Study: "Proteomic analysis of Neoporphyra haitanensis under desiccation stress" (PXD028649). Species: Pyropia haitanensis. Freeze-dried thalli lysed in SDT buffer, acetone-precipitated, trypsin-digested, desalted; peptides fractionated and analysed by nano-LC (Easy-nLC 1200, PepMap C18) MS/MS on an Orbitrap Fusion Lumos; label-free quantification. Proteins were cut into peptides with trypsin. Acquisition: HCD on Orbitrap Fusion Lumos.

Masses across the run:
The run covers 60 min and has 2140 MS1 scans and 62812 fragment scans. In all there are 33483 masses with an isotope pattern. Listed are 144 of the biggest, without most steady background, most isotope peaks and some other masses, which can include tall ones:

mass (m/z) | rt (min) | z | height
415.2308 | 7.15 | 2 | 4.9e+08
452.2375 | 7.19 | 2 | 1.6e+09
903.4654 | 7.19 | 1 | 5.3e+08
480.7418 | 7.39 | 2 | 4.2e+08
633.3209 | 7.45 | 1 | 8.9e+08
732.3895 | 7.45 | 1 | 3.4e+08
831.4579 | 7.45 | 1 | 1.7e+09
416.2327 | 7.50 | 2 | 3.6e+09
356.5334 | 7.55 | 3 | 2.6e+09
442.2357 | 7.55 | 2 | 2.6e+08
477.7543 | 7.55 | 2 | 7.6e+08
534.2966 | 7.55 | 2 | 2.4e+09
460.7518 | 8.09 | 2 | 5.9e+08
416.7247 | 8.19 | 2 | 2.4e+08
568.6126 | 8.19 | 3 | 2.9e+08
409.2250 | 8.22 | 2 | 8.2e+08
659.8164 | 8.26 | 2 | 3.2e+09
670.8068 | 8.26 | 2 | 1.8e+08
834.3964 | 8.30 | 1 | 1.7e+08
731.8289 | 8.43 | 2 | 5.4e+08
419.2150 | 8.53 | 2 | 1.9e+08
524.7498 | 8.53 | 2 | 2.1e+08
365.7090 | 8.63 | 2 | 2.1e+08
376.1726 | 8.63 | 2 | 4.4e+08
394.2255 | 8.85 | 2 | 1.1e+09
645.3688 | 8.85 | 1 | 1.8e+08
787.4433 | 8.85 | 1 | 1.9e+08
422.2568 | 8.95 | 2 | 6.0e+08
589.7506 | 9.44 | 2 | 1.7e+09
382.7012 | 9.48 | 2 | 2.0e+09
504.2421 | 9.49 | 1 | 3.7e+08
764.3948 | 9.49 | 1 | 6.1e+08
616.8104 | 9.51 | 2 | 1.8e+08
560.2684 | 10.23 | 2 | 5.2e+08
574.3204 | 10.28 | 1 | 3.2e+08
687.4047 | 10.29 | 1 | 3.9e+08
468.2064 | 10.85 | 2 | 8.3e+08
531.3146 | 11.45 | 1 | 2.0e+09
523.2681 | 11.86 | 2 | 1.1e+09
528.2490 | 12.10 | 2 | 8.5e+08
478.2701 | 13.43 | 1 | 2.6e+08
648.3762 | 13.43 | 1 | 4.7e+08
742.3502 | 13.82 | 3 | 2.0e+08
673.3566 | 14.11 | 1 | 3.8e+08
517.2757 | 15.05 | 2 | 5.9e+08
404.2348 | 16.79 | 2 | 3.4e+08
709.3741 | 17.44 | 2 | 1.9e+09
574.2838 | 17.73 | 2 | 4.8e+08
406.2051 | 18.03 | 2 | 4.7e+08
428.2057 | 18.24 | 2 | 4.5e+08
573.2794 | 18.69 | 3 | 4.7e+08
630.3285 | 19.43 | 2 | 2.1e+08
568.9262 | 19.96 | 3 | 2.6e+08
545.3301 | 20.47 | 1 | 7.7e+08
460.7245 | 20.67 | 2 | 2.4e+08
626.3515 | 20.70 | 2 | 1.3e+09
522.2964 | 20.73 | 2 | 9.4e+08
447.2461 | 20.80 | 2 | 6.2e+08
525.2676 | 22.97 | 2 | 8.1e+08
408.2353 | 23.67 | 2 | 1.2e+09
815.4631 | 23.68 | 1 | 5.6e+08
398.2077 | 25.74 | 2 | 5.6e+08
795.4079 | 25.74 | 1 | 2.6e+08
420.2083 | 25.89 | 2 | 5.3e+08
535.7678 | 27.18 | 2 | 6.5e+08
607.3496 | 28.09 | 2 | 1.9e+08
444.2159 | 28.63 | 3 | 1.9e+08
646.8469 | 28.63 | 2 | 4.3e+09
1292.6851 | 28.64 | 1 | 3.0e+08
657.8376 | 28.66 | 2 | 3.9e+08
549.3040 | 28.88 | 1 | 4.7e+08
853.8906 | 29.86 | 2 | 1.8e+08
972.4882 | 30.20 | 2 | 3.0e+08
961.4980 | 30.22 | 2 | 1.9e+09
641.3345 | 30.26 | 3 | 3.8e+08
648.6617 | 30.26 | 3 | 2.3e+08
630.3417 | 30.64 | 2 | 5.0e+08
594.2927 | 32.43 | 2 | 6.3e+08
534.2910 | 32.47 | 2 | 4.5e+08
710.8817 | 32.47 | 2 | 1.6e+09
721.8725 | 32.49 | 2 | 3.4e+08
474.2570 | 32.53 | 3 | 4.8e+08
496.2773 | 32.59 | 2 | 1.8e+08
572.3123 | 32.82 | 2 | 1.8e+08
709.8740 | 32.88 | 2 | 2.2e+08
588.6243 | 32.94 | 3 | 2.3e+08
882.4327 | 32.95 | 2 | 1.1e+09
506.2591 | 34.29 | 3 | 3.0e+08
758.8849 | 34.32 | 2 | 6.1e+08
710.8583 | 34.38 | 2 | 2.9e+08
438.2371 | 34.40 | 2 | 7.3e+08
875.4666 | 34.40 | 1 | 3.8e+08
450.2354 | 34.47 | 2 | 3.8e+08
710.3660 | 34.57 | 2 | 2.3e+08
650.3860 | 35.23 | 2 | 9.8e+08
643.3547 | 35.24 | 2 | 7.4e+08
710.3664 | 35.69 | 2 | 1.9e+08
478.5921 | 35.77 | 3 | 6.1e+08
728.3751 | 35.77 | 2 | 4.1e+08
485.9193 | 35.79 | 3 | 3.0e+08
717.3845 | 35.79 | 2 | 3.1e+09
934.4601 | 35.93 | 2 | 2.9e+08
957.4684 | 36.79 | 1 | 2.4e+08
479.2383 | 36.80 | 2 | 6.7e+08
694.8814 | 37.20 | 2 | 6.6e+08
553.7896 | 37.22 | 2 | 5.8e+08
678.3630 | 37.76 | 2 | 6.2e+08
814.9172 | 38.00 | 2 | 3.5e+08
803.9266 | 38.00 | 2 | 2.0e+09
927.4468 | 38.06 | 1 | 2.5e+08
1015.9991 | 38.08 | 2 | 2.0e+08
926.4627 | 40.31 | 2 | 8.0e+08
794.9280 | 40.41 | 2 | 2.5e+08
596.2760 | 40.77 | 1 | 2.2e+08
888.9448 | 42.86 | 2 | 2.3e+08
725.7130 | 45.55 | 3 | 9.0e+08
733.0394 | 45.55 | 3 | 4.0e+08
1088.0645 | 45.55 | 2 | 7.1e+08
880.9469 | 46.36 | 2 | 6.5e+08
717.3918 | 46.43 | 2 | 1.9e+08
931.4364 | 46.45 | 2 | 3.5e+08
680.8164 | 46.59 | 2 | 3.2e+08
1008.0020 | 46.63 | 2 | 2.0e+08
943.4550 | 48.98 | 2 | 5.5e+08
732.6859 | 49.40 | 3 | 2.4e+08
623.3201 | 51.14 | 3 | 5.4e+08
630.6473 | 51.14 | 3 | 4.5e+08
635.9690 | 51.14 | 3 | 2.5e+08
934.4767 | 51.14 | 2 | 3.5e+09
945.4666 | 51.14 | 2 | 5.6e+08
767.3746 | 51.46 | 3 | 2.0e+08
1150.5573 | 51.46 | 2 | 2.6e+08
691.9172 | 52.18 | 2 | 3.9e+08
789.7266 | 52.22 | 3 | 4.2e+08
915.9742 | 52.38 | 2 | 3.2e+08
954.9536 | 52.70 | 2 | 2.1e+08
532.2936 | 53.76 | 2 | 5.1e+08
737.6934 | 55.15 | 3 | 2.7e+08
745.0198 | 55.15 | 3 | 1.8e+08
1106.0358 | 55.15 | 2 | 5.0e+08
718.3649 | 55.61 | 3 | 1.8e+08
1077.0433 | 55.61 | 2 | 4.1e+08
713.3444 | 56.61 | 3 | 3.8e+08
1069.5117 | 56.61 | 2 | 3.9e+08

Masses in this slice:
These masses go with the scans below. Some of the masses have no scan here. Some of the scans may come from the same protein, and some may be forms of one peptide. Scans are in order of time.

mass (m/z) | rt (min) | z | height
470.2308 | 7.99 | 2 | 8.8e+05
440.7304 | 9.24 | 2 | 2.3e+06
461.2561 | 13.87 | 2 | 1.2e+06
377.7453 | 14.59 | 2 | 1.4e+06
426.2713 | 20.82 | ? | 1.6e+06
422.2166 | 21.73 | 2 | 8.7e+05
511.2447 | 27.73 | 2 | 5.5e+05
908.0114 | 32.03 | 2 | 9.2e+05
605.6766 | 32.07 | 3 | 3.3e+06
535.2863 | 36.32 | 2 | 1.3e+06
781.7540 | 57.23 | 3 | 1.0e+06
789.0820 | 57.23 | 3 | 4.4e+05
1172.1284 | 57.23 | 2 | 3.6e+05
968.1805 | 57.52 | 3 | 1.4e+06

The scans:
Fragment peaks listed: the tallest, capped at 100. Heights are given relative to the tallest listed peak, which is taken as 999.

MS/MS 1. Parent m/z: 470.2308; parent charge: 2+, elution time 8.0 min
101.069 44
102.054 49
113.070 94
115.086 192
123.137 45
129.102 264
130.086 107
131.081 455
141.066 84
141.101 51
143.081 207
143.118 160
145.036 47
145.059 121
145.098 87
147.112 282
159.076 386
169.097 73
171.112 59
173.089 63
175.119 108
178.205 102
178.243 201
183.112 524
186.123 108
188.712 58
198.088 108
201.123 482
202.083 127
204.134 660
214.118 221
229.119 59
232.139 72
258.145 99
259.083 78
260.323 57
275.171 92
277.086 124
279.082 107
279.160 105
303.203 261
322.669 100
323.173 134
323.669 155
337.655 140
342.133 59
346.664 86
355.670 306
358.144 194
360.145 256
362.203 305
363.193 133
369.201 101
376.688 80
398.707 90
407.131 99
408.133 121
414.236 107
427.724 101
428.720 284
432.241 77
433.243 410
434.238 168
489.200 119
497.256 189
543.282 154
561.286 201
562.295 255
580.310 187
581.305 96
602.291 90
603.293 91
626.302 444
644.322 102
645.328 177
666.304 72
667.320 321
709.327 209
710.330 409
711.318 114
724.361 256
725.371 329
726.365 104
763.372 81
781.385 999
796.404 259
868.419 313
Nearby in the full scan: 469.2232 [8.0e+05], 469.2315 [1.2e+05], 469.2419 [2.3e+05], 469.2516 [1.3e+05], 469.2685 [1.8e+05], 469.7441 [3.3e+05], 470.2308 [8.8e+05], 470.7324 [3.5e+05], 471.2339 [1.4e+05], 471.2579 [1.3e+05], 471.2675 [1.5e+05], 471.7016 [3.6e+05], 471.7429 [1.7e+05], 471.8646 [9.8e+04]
Top candidate: ASGGSFASQK (99%)
Protein: Uncharacterized protein (I4F81_004734, A0ACC3BX50, Pyropia yezoensis)
Fragment ions: 129.102 is y1-H2O, 130.086 is y1-NH3, 131.081 is a2, 141.066 is b2-H2O, 147.112 is y1, 159.076 is b2, 198.088 is b3-H2O, 202.083 is internal-SGG, 258.145 is y2-NH3, 275.171 is y2, 360.145 is b5, 362.203 is y3, 433.243 is y4, 489.200 is b6-H2O, 562.295 is y5-H2O, 580.310 is y5, 724.361 is y7, 763.372 is y8-H2O, 781.385 is y8, 868.419 is y9

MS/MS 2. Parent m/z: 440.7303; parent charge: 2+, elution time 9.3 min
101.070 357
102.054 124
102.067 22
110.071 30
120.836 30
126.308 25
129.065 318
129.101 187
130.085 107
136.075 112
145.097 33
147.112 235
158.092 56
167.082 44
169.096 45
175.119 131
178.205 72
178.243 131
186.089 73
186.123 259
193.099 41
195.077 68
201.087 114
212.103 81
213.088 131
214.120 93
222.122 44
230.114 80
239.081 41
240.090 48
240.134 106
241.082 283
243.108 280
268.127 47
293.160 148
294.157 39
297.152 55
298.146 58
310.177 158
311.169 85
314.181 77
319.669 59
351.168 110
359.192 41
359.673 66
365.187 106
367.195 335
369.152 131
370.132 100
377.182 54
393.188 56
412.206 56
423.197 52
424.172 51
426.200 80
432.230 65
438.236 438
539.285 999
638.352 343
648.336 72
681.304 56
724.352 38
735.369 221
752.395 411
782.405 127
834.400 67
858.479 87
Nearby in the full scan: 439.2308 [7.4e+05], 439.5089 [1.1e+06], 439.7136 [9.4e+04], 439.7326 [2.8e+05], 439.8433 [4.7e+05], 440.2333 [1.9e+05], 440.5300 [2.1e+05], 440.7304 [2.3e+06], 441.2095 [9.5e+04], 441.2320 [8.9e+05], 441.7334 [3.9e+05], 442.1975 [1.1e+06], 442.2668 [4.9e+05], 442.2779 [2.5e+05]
Top candidate: GANVTAGYK (99%)
Protein: Uncharacterized protein (I4F81_011733, A0ACC3CG36, Pyropia yezoensis)
Fragment ions: 101.070 is a2, 129.065 is b2, 129.101 is y1-H2O, 130.085 is y1-NH3, 136.075 is Y immonium, 147.112 is y1, 158.092 is internal-AN-CO, 186.089 is internal-AN, 186.123 is internal-NV-CO, 212.103 is internal-TAG-H2O, 214.120 is internal-NV, 230.114 is internal-TAG, 243.108 is b3, 310.177 is y2, 311.169 is y6-NH3^2+, 367.195 is y3, 426.200 is b5-NH3, 438.236 is y4, 539.285 is y5, 638.352 is y6, 735.369 is y7-NH3, 752.395 is y7

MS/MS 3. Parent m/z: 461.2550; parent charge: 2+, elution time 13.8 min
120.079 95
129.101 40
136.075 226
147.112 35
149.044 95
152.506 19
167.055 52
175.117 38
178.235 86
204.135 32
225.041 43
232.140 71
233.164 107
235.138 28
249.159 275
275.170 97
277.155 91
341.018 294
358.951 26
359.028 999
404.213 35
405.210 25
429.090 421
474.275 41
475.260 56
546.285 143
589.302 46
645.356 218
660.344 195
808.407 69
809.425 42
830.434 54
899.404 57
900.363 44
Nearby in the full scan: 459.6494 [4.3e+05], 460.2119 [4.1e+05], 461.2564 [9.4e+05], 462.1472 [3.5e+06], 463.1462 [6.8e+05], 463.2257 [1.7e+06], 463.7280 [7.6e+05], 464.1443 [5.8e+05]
Top candidate: LYVAAEAGK (99%)
Protein: Uncharacterized protein (I4F81_001349, A0ACC3BM97, Pyropia yezoensis)
Fragment ions: 129.101 is y1-H2O, 136.075 is Y immonium, 147.112 is y1, 204.135 is y2, 249.159 is a2, 275.170 is y3, 277.155 is b2, 404.213 is y4, 405.210 is internal-YVAA, 475.260 is y5, 546.285 is y6, 645.356 is y7, 808.407 is y8

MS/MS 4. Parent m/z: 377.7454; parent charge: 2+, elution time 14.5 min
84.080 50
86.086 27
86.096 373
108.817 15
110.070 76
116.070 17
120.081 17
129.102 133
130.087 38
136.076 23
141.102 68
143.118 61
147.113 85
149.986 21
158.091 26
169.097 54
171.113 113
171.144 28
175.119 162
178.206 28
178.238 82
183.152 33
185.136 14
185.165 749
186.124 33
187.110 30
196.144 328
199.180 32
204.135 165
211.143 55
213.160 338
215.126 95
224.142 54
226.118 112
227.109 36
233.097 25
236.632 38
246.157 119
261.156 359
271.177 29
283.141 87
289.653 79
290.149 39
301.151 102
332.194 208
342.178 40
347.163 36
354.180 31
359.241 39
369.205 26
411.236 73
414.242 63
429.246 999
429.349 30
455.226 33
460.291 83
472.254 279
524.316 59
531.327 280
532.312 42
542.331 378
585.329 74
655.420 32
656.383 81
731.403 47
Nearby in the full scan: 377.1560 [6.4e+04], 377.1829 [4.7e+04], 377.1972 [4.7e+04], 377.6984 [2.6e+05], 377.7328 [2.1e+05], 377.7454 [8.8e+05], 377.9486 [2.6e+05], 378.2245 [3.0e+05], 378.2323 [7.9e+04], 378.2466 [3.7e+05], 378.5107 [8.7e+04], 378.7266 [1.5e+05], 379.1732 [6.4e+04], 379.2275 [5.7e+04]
Top candidate: VIIPAGGK (99%)
Protein: Uncharacterized protein (I4F81_011733, A0ACC3CG36, Pyropia yezoensis)
Fragment ions: 84.080 is K-NH3 immonium, 86.096 is L/I immonium, 129.102 is y1-H2O, 130.087 is y1-NH3, 141.102 is internal-PA-CO, 147.113 is y1, 169.097 is internal-PA, 183.152 is internal-IP-CO, 185.165 is a2, 186.124 is y2-H2O, 187.110 is y2-NH3, 204.135 is y2, 211.143 is internal-IP, 213.160 is b2, 215.126 is y5^2+, 226.118 is internal-PAG, 261.156 is y3, 283.141 is internal-PAGG, 332.194 is y4, 429.246 is y5, 542.331 is y6, 655.420 is y7

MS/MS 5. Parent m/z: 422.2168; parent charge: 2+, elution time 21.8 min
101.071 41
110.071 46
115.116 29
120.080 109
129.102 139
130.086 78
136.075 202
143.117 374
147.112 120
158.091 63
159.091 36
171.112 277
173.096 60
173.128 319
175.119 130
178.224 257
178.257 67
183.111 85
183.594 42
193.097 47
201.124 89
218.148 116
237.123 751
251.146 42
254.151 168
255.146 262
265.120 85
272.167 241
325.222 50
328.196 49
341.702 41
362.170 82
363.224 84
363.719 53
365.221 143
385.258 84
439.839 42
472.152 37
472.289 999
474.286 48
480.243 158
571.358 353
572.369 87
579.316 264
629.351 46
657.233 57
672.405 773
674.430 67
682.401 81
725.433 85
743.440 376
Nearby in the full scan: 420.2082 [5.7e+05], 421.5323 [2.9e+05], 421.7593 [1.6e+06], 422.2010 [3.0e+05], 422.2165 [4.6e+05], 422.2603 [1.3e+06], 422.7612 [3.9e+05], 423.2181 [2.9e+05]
Top candidate: TYVDFAK (85%)
Protein: AMP deaminase (AMPD, E3WH53, Pyropia yezoensis)
Fragment ions: 120.080 is F immonium, 129.102 is y1-H2O, 130.086 is y1-NH3, 136.075 is Y immonium, 147.112 is y1, 201.124 is y2-NH3, 218.148 is y2, 237.123 is a2, 265.120 is b2, 362.170 is internal-VDF, 365.221 is y3, 480.243 is y4, 579.316 is y5

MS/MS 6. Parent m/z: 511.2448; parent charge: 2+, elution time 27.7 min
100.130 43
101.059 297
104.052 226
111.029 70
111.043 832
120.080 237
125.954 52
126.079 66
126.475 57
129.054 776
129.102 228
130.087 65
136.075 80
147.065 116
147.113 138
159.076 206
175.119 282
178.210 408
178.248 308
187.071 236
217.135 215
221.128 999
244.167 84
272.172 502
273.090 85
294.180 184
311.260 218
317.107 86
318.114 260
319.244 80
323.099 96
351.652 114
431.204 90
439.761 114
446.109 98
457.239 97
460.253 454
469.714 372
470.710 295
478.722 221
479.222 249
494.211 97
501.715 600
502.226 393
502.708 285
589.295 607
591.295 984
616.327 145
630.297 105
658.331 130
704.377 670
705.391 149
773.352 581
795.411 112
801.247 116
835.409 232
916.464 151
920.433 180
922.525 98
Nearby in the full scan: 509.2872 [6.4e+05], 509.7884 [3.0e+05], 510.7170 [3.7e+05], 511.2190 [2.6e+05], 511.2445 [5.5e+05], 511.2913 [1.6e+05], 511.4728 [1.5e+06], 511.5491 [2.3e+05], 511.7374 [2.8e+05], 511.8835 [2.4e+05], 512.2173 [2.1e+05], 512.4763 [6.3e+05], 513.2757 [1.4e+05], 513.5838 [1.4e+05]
Top candidate: DAMIMGVER (85%)
Protein: AMP deaminase (AMPD, E3WH53, Pyropia yezoensis)
Fragment ions: 104.052 is M immonium, 159.076 is a2, 175.119 is y1, 187.071 is b2, 318.114 is b3, 431.204 is b4, 460.253 is y4, 591.295 is y5, 704.377 is y6, 835.409 is y7

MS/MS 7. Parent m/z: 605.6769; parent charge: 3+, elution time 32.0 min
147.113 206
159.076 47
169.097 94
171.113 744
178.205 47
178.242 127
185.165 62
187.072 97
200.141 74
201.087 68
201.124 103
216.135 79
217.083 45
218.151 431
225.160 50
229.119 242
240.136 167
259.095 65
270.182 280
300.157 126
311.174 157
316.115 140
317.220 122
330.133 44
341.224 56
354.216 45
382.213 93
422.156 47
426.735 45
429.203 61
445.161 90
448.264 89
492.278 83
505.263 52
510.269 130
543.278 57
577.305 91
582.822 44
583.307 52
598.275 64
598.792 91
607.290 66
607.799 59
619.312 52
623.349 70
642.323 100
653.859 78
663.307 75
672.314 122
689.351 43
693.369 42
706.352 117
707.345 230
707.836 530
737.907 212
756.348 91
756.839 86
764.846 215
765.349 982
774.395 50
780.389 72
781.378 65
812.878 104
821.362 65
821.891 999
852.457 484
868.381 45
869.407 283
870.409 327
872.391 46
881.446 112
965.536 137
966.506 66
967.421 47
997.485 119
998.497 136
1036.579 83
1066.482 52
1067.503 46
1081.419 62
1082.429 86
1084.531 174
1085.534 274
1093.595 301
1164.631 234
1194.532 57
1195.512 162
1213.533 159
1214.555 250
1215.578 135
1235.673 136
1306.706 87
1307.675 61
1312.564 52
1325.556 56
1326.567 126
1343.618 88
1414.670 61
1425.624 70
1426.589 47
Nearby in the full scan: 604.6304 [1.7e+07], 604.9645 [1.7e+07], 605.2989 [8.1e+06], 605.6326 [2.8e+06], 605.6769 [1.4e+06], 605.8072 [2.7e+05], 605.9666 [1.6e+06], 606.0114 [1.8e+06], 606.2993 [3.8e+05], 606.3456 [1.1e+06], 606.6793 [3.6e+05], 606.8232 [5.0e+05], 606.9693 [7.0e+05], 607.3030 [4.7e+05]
Top candidate: AVVAPAAAAGALPIHEAASK (99%)
Protein: Uncharacterized protein (I4F81_011733, A0ACC3CG36, Pyropia yezoensis)
Fragment ions: 147.113 is y1, 171.113 is b2, 216.135 is y2-H2O, 240.136 is internal-APA, 270.182 is b3, 311.174 is internal-APAA, 341.224 is b4, 426.735 is y8^2+, 505.263 is y5, 582.822 is y12^2+, 642.323 is y6, 653.859 is y14^2+, 737.907 is y16^2+, 852.457 is y8, 965.536 is y9, 1036.579 is y10, 1093.595 is y11, 1164.631 is y12, 1235.673 is y13, 1306.706 is y14

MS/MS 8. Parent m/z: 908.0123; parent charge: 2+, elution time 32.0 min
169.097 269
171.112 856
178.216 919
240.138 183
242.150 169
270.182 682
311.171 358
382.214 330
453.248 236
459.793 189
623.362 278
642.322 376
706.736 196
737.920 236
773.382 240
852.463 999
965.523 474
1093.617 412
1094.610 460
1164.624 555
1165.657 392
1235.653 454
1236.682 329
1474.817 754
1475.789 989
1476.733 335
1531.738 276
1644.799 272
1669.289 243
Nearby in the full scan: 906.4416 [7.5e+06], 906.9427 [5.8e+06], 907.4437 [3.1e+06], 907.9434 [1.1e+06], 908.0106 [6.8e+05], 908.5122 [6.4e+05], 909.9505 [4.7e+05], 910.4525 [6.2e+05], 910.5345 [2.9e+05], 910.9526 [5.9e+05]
The same neutral mass as scan 7, at another charge and at about the same time. Shared peaks include scan 7's b2, b3, y6, y8, y9, y11, y12 and y13.
Top candidate: AVVAPAAAAGALPIHEAASK (90%)
Protein: Uncharacterized protein (I4F81_011733, A0ACC3CG36, Pyropia yezoensis)
Fragment ions: 169.097 is internal-AP, 171.112 is b2, 242.150 is internal-GAL, 270.182 is b3, 311.171 is internal-APAA, 642.322 is y6, 852.463 is y8, 965.523 is y9, 1093.617 is y11, 1164.624 is y12, 1235.653 is y13, 1474.817 is y16

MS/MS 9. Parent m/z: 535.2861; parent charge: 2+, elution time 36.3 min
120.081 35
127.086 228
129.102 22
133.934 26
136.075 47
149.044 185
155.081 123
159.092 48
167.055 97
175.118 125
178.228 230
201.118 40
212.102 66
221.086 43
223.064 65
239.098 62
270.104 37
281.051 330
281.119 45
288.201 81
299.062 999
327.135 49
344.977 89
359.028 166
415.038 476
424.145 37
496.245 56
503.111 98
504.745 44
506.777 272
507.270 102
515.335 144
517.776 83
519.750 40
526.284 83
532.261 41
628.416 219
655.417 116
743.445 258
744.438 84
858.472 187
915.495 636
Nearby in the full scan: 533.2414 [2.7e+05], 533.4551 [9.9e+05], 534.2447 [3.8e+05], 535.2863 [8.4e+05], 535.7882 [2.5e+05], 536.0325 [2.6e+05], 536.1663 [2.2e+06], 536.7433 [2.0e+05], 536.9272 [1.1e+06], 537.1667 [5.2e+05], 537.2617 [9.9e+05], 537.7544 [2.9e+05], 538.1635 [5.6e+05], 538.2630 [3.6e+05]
Top candidate: GPGDDLNLLR (99%)
Protein: Uncharacterized protein (I4F81_004734, A0ACC3BX50, Pyropia yezoensis)
Fragment ions: 127.086 is a2, 155.081 is b2, 175.118 is y1, 212.102 is b3, 288.201 is y2, 327.135 is b4, 424.145 is b5-H2O, 506.777 is y9^2+, 515.335 is y4, 526.284 is parent-H2O^2+, 628.416 is y5, 743.445 is y6, 858.472 is y7, 915.495 is y8

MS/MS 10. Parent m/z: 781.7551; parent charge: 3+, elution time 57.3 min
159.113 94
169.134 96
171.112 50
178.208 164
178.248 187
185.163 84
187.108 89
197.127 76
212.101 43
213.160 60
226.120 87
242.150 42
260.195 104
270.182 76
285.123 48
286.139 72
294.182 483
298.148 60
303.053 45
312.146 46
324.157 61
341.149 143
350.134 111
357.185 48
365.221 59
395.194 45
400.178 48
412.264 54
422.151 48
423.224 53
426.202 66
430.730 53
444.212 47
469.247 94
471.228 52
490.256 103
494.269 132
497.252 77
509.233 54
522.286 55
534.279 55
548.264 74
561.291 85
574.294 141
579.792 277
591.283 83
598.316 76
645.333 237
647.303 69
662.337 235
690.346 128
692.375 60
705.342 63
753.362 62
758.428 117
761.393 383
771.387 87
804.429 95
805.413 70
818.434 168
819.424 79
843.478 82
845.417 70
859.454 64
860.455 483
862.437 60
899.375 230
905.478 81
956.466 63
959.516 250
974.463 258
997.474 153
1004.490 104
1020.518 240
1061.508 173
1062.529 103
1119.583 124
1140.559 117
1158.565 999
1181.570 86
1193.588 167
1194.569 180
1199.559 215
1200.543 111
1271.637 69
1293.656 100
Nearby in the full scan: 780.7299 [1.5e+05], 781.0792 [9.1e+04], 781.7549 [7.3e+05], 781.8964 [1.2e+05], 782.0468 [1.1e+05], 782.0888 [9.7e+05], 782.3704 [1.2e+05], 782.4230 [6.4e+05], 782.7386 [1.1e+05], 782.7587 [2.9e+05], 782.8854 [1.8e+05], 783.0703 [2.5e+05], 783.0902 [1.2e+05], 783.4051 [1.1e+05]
Top candidate: YGEVVAAAVVLLPGADGVTADDIK (99%)
Protein: Uncharacterized protein (I4F81_011733, A0ACC3CG36, Pyropia yezoensis)
Fragment ions: 226.120 is internal-PGA, 242.150 is internal-VAA, 260.195 is y2, 270.182 is internal-VVA, 286.139 is internal-GEV, 341.149 is internal-PGAD, 350.134 is b3, 490.256 is y4, 548.264 is b5, 561.291 is y5, 579.792 is y12^2+, 662.337 is y6, 690.346 is b7, 761.393 is b8, 818.434 is y8, 860.455 is b9, 959.516 is b10, 1004.490 is y10, 1061.508 is y11, 1140.559 is y12-H2O, 1158.565 is y12, 1271.637 is y13

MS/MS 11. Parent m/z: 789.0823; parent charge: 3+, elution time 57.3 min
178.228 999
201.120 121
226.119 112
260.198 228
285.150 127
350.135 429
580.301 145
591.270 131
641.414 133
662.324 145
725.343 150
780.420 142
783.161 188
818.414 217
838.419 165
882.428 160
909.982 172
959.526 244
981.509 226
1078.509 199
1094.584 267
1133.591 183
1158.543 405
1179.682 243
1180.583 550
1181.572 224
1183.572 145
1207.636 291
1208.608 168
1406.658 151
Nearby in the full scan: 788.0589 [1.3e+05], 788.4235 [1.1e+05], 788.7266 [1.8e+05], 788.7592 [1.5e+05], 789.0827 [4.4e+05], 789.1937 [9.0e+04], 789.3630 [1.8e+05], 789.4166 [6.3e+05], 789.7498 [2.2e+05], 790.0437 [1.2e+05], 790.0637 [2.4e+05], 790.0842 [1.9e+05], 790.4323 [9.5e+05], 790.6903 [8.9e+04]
Top candidate: YGEVVAAAVVLLPGADGVTADDIK plus a sodium ion in place of a proton (+21.982 Da), site not determined (40%)
Protein: Uncharacterized protein (I4F81_011733, A0ACC3CG36, Pyropia yezoensis), if the peptide is right
Fragment ions: 226.119 is internal-PGA, 260.198 is y2, 662.324 is y6, 818.414 is y8, 882.428 is b9, 981.509 is b10, 1094.584 is b11, 1158.543 is y12

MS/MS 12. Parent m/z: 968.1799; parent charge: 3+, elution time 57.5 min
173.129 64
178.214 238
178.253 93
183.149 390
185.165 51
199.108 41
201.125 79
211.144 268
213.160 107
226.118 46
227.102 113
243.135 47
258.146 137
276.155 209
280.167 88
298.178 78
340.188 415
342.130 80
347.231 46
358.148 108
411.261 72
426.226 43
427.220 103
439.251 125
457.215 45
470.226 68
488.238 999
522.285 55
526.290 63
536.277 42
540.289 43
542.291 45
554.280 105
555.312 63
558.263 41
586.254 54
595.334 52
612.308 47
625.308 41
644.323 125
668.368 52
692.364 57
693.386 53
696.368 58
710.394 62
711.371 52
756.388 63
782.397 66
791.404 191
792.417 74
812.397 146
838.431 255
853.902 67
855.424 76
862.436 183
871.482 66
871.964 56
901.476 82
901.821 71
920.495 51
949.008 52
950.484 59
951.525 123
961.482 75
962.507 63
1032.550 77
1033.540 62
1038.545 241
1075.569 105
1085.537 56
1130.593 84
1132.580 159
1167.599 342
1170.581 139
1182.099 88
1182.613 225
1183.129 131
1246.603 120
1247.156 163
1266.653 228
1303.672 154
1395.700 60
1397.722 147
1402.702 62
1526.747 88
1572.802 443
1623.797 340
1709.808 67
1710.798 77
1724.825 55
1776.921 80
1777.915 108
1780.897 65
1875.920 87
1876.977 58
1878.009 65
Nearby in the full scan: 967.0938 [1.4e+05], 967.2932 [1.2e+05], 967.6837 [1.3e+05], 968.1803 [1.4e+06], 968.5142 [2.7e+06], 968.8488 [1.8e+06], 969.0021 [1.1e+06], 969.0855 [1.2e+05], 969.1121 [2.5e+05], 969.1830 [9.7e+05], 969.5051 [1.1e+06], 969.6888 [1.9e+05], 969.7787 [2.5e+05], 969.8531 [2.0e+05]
Top candidate: ISPLEVDAALLAHPQVSEAVAFGVPDEK (99%)
Protein: Uncharacterized protein (I4F81_011733, A0ACC3CG36, Pyropia yezoensis)
Fragment ions: 173.129 is a2, 201.125 is b2, 258.146 is y2-H2O, 276.155 is y2, 280.167 is b3-H2O, 298.178 is b3, 340.188 is internal-PLE, 342.130 is internal-PDE, 411.261 is b4, 427.220 is internal-SPLE, 470.226 is y4-H2O, 488.238 is y4, 522.285 is b5-H2O, 644.323 is y6, 791.404 is y7, 855.424 is y16^2+, 862.436 is y8, 871.482 is b17^2+, 901.476 is y26^3+, 961.482 is y9, 962.507 is parent-NH3^3+, 1032.550 is y10, 1132.580 is y22^2+, 1182.099 is y23^2+, 1572.802 is y15, 1780.897 is y17, 1876.977 is y18-NH3

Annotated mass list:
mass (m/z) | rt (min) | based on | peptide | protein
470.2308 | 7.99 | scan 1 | ASGGSFASQK | Uncharacterized protein (A0ACC3BX50)
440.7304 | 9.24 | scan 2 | GANVTAGYK | Uncharacterized protein (A0ACC3CG36)
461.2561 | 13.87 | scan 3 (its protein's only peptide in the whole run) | LYVAAEAGK | Uncharacterized protein (A0ACC3BM97) (rests on one peptide)
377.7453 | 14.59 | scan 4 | VIIPAGGK | Uncharacterized protein (A0ACC3CG36)
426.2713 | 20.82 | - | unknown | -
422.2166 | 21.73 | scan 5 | TYVDFAK | AMPD
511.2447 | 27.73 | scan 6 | DAMIMGVER | AMPD
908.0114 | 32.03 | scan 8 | AVVAPAAAAGALPIHEAASK | Uncharacterized protein (A0ACC3CG36)
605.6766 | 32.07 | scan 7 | AVVAPAAAAGALPIHEAASK | Uncharacterized protein (A0ACC3CG36)
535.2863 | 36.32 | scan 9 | GPGDDLNLLR | Uncharacterized protein (A0ACC3BX50)
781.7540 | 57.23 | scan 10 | YGEVVAAAVVLLPGADGVTADDIK | Uncharacterized protein (A0ACC3CG36)
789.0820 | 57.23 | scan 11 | YGEVVAAAVVLLPGADGVTADDIK plus a sodium ion in place of a proton (+21.982 Da), site not determined (only a guess) | Uncharacterized protein (A0ACC3CG36), if the peptide is right
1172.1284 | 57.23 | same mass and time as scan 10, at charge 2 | YGEVVAAAVVLLPGADGVTADDIK | Uncharacterized protein (A0ACC3CG36)
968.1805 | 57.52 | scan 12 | ISPLEVDAALLAHPQVSEAVAFGVPDEK | Uncharacterized protein (A0ACC3CG36)

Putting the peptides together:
- Scans 1 and 9: 2 peptides of Uncharacterized protein (I4F81_004734, A0ACC3BX50, Pyropia yezoensis). These scans cover residues 189-198 and 572-581 of its 590 residues.
- Scans 2, 4, 7, 8, 10 and 12: 5 peptides of Uncharacterized protein (I4F81_011733, A0ACC3CG36, Pyropia yezoensis). These scans cover residues 238-257, 365-372, 501-509 and 555-606 of its 651 residues. Scan 11 may belong here too.
- Scans 5 and 6: 2 peptides of AMP deaminase (AMPD, E3WH53, Pyropia yezoensis). These scans cover residues 249-255 and 387-395 of its 522 residues.